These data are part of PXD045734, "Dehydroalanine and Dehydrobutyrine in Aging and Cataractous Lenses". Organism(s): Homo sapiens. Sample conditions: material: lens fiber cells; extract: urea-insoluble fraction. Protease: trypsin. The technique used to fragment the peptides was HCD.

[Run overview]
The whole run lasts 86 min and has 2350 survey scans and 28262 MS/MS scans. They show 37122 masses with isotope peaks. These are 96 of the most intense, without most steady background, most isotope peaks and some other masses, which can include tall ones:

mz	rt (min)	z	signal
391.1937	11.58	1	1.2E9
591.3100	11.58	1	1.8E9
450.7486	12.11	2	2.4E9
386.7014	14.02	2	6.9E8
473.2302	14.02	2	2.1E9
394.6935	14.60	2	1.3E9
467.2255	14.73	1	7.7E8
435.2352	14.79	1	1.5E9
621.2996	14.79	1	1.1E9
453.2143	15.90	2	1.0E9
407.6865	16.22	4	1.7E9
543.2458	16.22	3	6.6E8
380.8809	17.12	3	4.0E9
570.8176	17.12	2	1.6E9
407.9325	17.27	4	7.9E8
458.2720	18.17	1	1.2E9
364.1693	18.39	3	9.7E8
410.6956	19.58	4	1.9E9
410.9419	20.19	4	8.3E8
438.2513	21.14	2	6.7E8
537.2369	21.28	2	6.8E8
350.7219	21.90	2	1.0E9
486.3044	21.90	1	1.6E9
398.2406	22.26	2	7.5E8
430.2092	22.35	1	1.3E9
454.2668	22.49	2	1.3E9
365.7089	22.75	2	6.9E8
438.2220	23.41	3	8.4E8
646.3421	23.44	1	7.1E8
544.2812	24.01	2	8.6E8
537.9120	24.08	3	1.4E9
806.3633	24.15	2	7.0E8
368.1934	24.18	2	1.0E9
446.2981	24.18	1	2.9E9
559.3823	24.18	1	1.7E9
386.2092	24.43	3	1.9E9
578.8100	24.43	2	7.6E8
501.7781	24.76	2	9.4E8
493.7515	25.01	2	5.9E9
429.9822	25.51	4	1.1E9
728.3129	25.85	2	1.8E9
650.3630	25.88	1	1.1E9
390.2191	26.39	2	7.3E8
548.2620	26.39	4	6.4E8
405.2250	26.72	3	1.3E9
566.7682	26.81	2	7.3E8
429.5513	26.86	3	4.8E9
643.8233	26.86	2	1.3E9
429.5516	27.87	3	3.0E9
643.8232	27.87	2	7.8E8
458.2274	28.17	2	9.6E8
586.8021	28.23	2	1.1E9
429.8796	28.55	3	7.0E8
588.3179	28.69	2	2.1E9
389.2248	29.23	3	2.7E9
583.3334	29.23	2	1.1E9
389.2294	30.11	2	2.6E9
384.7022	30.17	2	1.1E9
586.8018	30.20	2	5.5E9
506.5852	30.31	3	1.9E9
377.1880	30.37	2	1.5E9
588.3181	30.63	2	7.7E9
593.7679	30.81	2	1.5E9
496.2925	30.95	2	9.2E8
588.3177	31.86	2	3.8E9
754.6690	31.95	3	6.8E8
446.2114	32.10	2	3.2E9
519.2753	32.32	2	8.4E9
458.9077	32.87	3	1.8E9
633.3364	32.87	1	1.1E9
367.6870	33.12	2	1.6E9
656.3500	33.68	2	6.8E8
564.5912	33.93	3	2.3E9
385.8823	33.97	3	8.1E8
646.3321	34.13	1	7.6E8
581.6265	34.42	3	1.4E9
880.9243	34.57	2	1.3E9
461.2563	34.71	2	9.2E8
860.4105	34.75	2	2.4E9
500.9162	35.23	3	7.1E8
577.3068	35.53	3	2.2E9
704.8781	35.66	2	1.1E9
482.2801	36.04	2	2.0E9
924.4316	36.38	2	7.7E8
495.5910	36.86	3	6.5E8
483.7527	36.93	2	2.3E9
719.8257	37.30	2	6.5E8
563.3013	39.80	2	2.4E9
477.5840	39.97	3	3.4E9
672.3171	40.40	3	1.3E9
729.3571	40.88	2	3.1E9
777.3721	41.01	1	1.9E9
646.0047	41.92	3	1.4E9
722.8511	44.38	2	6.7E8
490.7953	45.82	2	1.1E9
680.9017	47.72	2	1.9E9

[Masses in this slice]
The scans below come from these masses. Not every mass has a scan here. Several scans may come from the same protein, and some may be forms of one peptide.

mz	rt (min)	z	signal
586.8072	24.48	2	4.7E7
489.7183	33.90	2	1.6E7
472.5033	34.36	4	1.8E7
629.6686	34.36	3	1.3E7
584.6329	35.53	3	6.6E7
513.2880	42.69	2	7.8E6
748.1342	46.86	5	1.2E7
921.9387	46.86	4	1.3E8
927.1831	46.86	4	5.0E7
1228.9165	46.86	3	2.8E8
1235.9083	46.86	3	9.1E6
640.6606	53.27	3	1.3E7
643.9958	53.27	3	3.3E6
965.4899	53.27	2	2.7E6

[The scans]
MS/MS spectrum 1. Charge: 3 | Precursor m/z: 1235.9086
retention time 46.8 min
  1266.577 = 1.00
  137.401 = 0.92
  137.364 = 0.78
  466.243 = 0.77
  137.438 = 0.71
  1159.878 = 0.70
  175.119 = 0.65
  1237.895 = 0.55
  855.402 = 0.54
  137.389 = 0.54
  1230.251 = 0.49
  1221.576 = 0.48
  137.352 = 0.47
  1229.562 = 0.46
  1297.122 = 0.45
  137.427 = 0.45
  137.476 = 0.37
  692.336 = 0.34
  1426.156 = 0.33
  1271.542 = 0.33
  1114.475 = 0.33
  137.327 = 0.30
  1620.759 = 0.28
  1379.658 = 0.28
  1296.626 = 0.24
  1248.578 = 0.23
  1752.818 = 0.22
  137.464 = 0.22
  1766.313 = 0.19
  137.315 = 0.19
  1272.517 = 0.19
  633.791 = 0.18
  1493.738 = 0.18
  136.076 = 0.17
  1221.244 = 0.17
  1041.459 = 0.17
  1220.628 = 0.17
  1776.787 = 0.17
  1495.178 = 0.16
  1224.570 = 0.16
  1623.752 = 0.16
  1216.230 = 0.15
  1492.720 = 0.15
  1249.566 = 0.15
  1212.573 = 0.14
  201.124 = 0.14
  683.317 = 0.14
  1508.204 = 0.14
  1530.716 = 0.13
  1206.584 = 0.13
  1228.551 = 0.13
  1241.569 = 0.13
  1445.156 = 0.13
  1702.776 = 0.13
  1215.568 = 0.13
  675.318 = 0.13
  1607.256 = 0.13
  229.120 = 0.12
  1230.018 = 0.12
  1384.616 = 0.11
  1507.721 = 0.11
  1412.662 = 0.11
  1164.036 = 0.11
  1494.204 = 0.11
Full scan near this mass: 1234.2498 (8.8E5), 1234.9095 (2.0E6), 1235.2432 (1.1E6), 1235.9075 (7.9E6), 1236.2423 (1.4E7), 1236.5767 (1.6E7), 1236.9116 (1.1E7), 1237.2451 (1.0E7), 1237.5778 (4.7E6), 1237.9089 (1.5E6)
Likeliest peptide: VEGGTWAVYERPNFAGYMYILPQGEYPEYQR + a sodium ion in place of a proton (+21.982 Da) (site open), probability 40%
Annotation:
* 136.076 = immonium Y
* 175.119 = y1
* 201.124 = a2
* 229.120 = b2
* 466.243 = y3
* 633.791 = y10++
* 675.318 = y5-NH3
* 683.317 = b7-H2O
* 692.336 = y5
* 855.402 = y6
* 1041.459 = y8
* 1114.475 = b10
* 1159.878 = y29+++
* 1164.036 = b20++
* 1230.251 = prec-NH3+++
* 1248.578 = y10-H2O
* 1249.566 = y10-NH3
* 1266.577 = y10
* 1296.626 = y21++
* 1297.122 = y21++ isotope
* 1379.658 = y11
* 1426.156 = b25++
* 1445.156 = y23-NH3++
* 1492.720 = y12
* 1494.204 = y24-H2O++
* 1507.721 = b26++
* 1620.759 = b28++
* 1766.313 = b30++

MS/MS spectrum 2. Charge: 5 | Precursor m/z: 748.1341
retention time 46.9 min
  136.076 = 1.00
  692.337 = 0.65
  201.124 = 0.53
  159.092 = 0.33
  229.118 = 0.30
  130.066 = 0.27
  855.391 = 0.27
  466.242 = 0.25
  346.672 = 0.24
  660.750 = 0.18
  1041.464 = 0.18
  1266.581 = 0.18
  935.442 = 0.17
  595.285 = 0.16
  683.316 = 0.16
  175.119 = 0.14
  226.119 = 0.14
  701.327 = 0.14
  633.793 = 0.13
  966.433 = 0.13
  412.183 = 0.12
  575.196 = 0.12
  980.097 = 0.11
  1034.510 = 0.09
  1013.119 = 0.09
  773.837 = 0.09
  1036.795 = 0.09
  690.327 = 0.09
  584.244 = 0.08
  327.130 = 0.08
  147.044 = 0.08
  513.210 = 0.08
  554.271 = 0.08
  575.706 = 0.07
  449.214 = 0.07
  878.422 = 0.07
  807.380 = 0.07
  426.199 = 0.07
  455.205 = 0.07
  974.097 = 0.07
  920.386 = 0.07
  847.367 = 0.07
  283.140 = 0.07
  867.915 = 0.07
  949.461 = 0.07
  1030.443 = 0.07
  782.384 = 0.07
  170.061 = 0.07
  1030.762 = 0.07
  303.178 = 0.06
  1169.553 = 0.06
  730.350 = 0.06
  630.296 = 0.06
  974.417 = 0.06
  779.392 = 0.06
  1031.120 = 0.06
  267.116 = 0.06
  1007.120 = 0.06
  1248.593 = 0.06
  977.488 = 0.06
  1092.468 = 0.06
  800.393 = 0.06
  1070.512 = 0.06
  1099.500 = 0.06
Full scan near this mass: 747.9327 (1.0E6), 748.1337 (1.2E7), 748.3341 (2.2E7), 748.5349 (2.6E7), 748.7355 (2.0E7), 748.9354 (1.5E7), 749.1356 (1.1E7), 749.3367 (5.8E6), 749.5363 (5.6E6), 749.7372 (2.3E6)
Likeliest peptide: unknown

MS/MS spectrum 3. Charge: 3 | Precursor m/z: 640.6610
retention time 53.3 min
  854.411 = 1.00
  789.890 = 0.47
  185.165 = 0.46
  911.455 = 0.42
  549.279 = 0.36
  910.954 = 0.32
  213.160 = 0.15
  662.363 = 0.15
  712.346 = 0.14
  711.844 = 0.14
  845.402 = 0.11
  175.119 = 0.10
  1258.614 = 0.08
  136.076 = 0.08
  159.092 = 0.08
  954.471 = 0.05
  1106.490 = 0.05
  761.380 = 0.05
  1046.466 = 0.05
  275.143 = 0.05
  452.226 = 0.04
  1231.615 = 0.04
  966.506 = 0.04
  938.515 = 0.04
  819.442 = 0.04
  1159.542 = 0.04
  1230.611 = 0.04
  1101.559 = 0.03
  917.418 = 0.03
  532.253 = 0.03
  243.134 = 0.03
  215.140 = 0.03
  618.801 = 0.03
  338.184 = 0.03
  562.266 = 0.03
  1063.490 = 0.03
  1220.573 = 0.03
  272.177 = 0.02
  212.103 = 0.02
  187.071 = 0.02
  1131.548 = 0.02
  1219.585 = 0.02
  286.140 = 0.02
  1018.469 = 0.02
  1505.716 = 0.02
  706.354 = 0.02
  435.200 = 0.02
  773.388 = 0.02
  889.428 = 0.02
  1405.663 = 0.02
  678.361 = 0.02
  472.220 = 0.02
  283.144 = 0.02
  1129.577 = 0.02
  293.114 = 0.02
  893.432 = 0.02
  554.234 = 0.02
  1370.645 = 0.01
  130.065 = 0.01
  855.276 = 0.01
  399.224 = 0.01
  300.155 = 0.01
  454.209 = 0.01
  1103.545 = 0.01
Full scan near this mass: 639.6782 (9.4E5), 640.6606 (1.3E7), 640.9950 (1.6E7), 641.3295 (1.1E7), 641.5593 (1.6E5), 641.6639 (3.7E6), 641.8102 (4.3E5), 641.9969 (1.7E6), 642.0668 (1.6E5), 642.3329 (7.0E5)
Likeliest peptide: unknown

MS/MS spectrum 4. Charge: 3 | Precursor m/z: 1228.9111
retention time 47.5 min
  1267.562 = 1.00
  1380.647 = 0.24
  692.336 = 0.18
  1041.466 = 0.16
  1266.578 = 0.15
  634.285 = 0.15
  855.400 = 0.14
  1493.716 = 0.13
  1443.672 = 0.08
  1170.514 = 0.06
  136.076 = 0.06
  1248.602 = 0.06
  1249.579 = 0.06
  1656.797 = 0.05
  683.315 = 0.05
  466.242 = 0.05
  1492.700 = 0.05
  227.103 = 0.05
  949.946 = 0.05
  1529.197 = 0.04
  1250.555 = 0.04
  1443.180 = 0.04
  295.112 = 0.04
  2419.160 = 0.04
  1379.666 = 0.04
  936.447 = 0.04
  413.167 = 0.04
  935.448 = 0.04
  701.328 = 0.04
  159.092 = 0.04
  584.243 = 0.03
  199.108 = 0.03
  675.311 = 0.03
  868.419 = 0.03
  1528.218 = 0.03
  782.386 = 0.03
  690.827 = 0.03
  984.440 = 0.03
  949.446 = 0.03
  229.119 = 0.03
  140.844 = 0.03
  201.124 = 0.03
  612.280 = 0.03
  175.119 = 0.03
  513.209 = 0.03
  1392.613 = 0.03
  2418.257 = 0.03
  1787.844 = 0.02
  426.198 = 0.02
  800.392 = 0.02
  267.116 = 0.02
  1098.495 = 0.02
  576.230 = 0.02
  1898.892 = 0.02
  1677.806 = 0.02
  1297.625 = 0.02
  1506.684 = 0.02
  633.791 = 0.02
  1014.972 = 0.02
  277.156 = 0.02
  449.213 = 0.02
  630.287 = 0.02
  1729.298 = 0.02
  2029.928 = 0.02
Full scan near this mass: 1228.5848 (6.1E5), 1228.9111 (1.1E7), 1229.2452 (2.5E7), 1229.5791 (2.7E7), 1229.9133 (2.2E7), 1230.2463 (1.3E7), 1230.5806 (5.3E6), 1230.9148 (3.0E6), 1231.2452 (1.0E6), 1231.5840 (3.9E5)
Likeliest peptide: VEGGTWAVYERPNFAGYMYILPQ(deam)GEYPEYQR, probability 98%
Annotation:
* 136.076 = immonium Y
* 159.092 = immonium W
* 175.119 = y1
* 199.108 = int. PQ(deam)-CO
* 201.124 = a2
* 227.103 = int. PQ(deam)
* 229.119 = b2
* 267.116 = int. YM-CO
* 277.156 = int. YI
* 295.112 = int. YM
* 413.167 = int. PQ(deam)GE
* 426.198 = b5-H2O
* 449.213 = y3-NH3
* 466.242 = y3
* 576.230 = int. PQ(deam)GEY
* 612.280 = b6-H2O
* 630.287 = b6
* 634.285 = y10++
* 675.311 = y5-NH3
* 683.315 = b7-H2O
* 690.827 = y11++
* 692.336 = y5
* 701.328 = b7
* 782.386 = b8-H2O
* 800.392 = b8
* 855.400 = y6
* 949.446 = b17++
* 949.946 = b17++ isotope
* 984.440 = y7
* 1014.972 = b18++
* 1041.466 = y8
* 1170.514 = y9
* 1248.602 = b11
* 1267.562 = y10
* 1380.647 = y11
* 1443.180 = y23++
* 1443.672 = y23++ isotope
* 1492.700 = y24++
* 1493.716 = y12
* 1528.218 = y25++
* 1656.797 = y13
* 1677.806 = b15
* 1787.844 = y14

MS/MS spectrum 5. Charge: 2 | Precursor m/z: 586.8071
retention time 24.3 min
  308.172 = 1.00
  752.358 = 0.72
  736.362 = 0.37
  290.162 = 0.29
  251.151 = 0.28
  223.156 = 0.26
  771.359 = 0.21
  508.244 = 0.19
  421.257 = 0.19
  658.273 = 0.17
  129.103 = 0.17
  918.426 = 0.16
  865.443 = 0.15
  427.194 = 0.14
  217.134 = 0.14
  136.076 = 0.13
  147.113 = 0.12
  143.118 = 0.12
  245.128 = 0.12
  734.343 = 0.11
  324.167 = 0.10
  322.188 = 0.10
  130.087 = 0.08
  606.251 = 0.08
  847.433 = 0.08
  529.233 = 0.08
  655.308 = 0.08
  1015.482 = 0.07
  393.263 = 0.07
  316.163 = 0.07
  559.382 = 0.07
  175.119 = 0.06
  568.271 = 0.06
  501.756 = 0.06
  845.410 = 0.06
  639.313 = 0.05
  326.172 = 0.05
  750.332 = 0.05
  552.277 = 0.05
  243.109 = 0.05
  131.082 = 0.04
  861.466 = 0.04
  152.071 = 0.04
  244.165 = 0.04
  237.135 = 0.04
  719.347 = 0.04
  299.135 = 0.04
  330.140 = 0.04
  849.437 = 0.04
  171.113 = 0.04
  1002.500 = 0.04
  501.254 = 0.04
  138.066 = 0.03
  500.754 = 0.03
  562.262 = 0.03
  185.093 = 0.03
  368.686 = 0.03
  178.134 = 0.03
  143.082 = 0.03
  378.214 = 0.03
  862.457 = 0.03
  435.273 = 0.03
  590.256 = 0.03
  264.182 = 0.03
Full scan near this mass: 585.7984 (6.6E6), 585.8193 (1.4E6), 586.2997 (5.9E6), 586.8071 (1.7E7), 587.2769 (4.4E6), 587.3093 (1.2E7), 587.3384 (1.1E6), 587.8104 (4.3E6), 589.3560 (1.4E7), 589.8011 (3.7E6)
Likeliest peptide: AVHLP(ox)SGGQYK, probability 35%
Annotation:
* 129.103 = y1-H2O
* 130.087 = y1-NH3
* 136.076 = immonium Y
* 143.118 = a2
* 147.113 = y1
* 171.113 = b2
* 223.156 = int. HL-CO
* 237.135 = int. VH
* 243.109 = int. GGQ
* 251.151 = int. HL
* 290.162 = b3-H2O
* 308.172 = b3
* 330.140 = int. SGGQ
* 393.263 = a4
* 421.257 = b4
* 501.756 = y9++
* 552.277 = y5
* 606.251 = int. P(ox)SGGQY
* 639.313 = y6
* 734.343 = y7-H2O
* 752.358 = y7
* 847.433 = y8-H2O
* 865.443 = y8
* 1002.500 = y9

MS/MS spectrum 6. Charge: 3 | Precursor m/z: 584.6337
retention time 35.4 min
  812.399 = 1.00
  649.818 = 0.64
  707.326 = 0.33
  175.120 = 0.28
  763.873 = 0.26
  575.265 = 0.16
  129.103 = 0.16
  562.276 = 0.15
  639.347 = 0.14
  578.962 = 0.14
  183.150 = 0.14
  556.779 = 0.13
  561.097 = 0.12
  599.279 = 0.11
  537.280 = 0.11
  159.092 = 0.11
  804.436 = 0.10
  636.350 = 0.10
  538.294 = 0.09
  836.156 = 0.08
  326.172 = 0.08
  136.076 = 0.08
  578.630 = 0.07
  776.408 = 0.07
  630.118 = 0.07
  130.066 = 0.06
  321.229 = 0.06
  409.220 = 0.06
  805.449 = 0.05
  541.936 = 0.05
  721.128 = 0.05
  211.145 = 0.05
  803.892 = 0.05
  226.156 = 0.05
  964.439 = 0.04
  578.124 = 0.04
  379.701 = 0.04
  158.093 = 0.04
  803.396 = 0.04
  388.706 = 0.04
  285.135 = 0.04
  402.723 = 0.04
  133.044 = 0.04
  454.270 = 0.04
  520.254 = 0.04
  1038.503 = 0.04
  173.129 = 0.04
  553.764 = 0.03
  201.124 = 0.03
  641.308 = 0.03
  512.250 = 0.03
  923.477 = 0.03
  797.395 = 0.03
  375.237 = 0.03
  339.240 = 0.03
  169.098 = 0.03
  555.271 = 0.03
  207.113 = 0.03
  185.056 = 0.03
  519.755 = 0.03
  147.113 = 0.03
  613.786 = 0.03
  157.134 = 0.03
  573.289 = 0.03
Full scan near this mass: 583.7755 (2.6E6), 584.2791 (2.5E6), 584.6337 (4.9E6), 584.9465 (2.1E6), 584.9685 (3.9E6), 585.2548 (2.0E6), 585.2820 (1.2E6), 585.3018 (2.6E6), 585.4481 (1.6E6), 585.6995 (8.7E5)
Likeliest peptide: no confident match

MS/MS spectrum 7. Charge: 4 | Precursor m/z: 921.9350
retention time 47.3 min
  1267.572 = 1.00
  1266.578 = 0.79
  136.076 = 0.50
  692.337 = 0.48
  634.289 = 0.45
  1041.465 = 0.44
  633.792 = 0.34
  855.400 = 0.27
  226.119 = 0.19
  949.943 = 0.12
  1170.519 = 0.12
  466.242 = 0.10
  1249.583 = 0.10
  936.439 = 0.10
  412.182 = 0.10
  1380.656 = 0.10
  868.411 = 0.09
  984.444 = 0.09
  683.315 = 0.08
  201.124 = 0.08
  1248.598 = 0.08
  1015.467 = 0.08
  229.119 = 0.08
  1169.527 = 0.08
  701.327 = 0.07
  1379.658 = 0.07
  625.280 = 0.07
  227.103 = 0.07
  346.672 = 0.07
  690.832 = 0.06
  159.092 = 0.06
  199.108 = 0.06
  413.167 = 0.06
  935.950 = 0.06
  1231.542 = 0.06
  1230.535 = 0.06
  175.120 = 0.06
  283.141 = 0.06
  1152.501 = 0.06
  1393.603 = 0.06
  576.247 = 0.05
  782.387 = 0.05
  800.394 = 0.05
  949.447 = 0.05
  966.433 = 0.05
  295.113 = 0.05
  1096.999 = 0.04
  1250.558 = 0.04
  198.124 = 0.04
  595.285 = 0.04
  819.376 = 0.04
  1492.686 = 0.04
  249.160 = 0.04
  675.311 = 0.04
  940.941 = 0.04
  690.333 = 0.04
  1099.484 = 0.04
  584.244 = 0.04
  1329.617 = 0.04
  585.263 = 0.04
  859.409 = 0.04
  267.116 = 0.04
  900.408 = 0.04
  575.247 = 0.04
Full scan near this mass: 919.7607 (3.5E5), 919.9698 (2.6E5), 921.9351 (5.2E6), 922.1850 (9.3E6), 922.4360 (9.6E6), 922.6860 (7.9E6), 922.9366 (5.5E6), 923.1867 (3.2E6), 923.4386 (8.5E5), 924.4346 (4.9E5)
Same neutral mass as scan 4, at another charge and at about the same time. A modification may sit on another residue here, which would move the fragments between the two sites. Shared peaks include that scan's b8, b11, y1, y3, y5, y6, y7 and y8.
Likeliest peptide: VEGGTWAVYERPN(deam)FAGYMYILPQGEYPEYQR, probability 85%
Annotation:
* 136.076 = immonium Y
* 159.092 = immonium W
* 175.120 = y1
* 198.124 = int. PQ-CO
* 199.108 = int. PE-CO
* 201.124 = a2
* 226.119 = int. PQ
* 227.103 = int. PE
* 229.119 = b2
* 267.116 = int. YM-CO
* 283.141 = int. PQG
* 295.113 = int. YM
* 346.672 = y5++
* 412.182 = int. PQGE
* 466.242 = y3
* 575.247 = int. PQGEY
* 585.263 = y9++
* 595.285 = y4
* 625.280 = y10-NH3++
* 633.792 = y10++
* 634.289 = y10++ isotope
* 675.311 = y5-NH3
* 683.315 = b7-H2O
* 690.333 = y11++
* 690.832 = y11++ isotope
* 692.337 = y5
* 701.327 = b7
* 782.387 = b8-H2O
* 800.394 = b8
* 855.400 = y6
* 859.409 = b16-H2O++
* 868.411 = b16++
* 940.941 = b17-H2O++
* 949.943 = b17++
* 966.433 = y7-H2O
* 984.444 = y7
* 1015.467 = b18++
* 1041.465 = y8
* 1096.999 = b19++
* 1152.501 = y9-NH3
* 1169.527 = y9
* 1248.598 = b11
* 1266.578 = y10
* 1267.572 = y10 isotope
* 1379.658 = y11
* 1380.656 = y11 isotope

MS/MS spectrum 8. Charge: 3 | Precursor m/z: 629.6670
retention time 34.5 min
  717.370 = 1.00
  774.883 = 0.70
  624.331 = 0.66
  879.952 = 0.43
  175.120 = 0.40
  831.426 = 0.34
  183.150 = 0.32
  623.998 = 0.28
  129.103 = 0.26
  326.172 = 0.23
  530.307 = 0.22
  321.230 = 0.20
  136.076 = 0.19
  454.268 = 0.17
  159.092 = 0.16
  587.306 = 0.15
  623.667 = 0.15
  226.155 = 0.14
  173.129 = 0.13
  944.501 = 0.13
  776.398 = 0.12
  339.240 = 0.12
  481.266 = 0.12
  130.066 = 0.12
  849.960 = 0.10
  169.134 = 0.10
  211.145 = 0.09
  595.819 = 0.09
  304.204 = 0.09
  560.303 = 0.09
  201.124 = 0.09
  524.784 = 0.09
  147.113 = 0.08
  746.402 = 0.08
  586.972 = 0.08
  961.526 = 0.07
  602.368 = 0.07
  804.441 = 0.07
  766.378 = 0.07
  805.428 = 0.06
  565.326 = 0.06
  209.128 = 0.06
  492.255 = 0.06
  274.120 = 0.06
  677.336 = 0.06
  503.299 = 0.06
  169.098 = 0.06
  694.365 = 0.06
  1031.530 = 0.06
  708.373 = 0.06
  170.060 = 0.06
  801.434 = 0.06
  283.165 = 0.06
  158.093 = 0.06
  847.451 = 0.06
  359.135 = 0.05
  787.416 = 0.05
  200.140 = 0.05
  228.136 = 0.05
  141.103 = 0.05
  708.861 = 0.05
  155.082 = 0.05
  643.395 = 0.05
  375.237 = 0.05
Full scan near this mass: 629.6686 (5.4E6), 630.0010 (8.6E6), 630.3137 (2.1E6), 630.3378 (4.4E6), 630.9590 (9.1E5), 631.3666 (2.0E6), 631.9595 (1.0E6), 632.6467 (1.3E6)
Likeliest peptide: KPIDWGAASPAVQ(deam)SFRR, probability 98%
Annotation:
* 141.103 = int. PA-CO
* 158.093 = y1-NH3
* 159.092 = immonium W
* 169.098 = int. PA
* 175.120 = y1
* 183.150 = int. PI-CO
* 209.128 = b2-NH3
* 211.145 = int. PI
* 226.155 = b2
* 283.165 = y4++
* 321.230 = b3-H2O
* 326.172 = int. PID
* 339.240 = b3
* 359.135 = int. DWG
* 454.268 = b4
* 481.266 = y8++
* 524.784 = y9++
* 560.303 = y10++
* 565.326 = y4
* 586.972 = y16+++
* 587.306 = y11-NH3++
* 595.819 = y11++
* 623.667 = prec-H2O+++
* 623.998 = prec-NH3+++
* 624.331 = y12++
* 677.336 = y5-NH3
* 694.365 = y5
* 708.861 = y13-NH3++
* 717.370 = y13++
* 774.883 = y14++
* 831.426 = y15++
* 847.451 = y7-NH3
* 879.952 = y16++
* 944.501 = y8-NH3
* 961.526 = y8
* 1031.530 = y9-NH3

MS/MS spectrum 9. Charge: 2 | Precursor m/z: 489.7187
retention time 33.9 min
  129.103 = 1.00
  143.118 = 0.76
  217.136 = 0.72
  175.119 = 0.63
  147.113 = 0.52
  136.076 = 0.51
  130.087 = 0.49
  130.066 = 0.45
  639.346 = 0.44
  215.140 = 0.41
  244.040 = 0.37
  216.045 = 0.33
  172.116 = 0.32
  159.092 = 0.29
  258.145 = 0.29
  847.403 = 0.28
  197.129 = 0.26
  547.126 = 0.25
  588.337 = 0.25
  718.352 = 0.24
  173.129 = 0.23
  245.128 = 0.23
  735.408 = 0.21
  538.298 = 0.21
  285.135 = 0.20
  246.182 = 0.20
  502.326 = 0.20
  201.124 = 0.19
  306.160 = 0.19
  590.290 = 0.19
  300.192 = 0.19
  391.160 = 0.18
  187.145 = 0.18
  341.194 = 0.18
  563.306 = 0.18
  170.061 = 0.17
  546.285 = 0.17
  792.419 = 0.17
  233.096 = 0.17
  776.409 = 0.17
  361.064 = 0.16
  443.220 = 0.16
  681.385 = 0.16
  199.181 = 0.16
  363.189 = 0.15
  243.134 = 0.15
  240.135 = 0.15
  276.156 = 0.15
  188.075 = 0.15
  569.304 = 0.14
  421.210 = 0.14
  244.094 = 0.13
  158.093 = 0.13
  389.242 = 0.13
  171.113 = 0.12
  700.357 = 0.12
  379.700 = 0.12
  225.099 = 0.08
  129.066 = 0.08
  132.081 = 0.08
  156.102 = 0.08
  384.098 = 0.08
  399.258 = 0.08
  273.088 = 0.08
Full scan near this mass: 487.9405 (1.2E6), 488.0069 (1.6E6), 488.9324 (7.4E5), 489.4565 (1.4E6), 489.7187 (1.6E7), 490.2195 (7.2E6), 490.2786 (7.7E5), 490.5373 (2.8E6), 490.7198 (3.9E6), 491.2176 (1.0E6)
Likeliest peptide: MEQFHMR, probability 90%
Annotation:
* 158.093 = y1-NH3
* 175.119 = y1
* 233.096 = a2
* 306.160 = y2
* 443.220 = y3
* 590.290 = y4
* 718.352 = y5
* 847.403 = y6

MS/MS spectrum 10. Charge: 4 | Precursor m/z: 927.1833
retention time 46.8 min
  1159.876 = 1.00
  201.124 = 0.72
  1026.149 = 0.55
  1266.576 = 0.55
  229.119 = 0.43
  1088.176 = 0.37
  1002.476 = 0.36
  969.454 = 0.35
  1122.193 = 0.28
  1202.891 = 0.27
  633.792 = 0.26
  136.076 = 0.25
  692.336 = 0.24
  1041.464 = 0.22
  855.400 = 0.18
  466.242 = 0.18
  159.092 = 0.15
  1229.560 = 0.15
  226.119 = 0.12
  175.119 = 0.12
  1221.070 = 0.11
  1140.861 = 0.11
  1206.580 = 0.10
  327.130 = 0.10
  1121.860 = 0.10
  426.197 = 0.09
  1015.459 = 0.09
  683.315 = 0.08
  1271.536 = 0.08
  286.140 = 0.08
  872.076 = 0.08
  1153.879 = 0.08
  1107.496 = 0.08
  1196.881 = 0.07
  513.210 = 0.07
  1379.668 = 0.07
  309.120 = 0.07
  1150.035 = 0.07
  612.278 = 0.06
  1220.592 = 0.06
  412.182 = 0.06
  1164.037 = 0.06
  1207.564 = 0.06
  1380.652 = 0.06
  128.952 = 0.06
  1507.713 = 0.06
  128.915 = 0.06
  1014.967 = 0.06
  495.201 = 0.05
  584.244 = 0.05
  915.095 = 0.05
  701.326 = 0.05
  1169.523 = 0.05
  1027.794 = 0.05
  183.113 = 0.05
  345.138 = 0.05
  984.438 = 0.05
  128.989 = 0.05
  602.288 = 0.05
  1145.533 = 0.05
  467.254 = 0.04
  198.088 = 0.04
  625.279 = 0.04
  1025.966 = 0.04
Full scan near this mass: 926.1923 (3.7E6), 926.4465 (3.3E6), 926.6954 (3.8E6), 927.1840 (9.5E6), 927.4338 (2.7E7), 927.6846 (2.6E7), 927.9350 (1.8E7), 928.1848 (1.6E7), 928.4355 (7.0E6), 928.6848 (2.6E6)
Likeliest peptide: no peptide assigned

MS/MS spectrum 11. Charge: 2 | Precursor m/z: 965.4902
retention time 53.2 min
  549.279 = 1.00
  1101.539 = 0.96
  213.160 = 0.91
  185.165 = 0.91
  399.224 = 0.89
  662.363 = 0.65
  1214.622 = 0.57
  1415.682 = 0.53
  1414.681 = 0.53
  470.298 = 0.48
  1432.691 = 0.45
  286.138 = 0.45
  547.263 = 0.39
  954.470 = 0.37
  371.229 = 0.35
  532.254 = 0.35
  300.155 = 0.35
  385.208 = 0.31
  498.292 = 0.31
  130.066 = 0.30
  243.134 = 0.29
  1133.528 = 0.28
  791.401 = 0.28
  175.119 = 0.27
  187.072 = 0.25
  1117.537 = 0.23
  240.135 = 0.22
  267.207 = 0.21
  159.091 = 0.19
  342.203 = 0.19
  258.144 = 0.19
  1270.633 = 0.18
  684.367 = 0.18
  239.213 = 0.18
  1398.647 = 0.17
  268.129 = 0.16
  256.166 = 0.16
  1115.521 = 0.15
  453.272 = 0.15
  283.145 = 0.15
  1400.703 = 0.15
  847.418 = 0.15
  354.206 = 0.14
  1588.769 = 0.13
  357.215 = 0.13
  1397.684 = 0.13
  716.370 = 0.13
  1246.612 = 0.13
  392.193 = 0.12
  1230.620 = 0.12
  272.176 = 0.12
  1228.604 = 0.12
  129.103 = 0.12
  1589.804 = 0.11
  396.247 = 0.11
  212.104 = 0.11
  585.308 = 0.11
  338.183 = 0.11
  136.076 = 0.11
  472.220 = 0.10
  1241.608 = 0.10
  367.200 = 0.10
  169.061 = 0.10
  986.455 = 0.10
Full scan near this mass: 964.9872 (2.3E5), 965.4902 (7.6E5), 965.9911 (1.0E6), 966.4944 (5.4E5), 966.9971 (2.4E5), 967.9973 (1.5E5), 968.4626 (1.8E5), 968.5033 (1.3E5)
Likeliest peptide: VLEGVW(diox)IFYELPNYR, probability 90%
Annotation:
* 136.076 = immonium Y
* 159.091 = immonium W
* 169.061 = int. EG-H2O
* 175.119 = y1
* 185.165 = a2
* 187.072 = int. EG
* 212.104 = int. PN
* 213.160 = b2
* 243.134 = int. LE
* 268.129 = int. EGV-H2O
* 286.138 = int. EGV
* 300.155 = int. LEG
* 338.183 = y2
* 342.203 = b3
* 371.229 = a4
* 399.224 = b4
* 470.298 = a5
* 498.292 = b5
* 532.254 = y4-NH3
* 549.279 = y4
* 662.363 = y5
* 791.401 = y6
* 954.470 = y7
* 1101.539 = y8
* 1214.622 = y9
* 1414.681 = y10-H2O
* 1415.682 = y10-H2O isotope
* 1432.691 = y10
* 1588.769 = y12

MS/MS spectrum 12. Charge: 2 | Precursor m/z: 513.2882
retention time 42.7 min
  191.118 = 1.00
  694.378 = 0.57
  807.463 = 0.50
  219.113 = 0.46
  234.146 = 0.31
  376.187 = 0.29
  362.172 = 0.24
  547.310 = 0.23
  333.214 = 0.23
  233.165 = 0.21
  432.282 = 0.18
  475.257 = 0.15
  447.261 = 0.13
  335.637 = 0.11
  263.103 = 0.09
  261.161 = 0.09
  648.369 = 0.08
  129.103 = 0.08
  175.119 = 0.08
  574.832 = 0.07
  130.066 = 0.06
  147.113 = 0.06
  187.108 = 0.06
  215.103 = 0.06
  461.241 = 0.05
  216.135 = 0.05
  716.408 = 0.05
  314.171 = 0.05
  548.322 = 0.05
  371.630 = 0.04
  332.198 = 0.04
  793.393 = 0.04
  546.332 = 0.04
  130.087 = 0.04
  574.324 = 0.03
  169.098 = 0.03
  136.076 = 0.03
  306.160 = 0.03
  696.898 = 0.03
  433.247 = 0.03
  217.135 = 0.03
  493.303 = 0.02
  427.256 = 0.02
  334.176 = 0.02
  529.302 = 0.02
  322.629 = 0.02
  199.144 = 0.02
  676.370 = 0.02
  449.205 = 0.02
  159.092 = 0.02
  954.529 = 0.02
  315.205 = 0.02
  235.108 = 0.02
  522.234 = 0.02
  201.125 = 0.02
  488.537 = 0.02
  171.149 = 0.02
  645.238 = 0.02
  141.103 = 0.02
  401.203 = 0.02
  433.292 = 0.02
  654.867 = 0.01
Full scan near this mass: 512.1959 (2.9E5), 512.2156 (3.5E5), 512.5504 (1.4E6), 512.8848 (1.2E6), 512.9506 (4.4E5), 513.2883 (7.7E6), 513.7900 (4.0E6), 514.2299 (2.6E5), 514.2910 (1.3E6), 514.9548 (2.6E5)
Likeliest peptide: AFLFDVVSK, probability 99%
Annotation:
* 129.103 = y1-H2O
* 130.087 = y1-NH3
* 147.113 = y1
* 169.098 = int. VS-H2O
* 171.149 = int. VV-CO
* 187.108 = int. VS
* 191.118 = a2
* 199.144 = int. VV
* 215.103 = int. DV
* 216.135 = y2-H2O
* 219.113 = b2
* 233.165 = int. FL-CO
* 234.146 = y2
* 235.108 = int. FD-CO
* 261.161 = int. FL
* 263.103 = int. FD
* 314.171 = int. DVV
* 315.205 = y3-H2O
* 332.198 = b3
* 333.214 = y3
* 362.172 = int. FDV
* 376.187 = int. LFD
* 401.203 = int. DVVS
* 432.282 = y4
* 461.241 = int. FDVV
* 475.257 = int. LFDV
* 529.302 = y5-H2O
* 547.310 = y5
* 676.370 = y6-H2O
* 694.378 = y6
* 807.463 = y7
* 954.529 = y8

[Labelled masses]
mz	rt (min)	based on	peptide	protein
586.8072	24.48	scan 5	AVHLP(ox)SGGQYK (only a guess)	CRYGS, if the peptide is right
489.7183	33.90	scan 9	MEQFHMR	CRYGS
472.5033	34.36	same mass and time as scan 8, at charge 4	KPIDWGAASPAVQ(deam)SFRR	CRYGS
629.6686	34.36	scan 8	KPIDWGAASPAVQ(deam)SFRR	CRYGS
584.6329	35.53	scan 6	unlabelled	-
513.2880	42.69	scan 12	AFLFDVVSK	RRAGC (or a close relative)
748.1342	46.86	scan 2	unlabelled	-
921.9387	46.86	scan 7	VEGGTWAVYERPN(deam)FAGYMYILPQGEYPEYQR	CRYGS
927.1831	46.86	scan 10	unlabelled	-
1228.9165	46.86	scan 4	VEGGTWAVYERPNFAGYMYILPQ(deam)GEYPEYQR	CRYGS
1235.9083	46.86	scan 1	VEGGTWAVYERPNFAGYMYILPQGEYPEYQR with a sodium ion in place of a proton (+21.982 Da) (unlocalised) (only a guess)	CRYGS, if the peptide is right
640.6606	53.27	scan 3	unlabelled	-
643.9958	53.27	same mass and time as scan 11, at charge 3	VLEGVW(diox)IFYELPNYR	CRYGS
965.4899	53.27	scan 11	VLEGVW(diox)IFYELPNYR	CRYGS

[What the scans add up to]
- Scans 4, 7, 8, 9 and 11: 4 peptides of Gamma-crystallin S (CRYGS, P22914). These scans cover residues 42-72, 119-125, 132-146 and 159-175 of its 178 residues. Scans 1 and 5 may belong here too.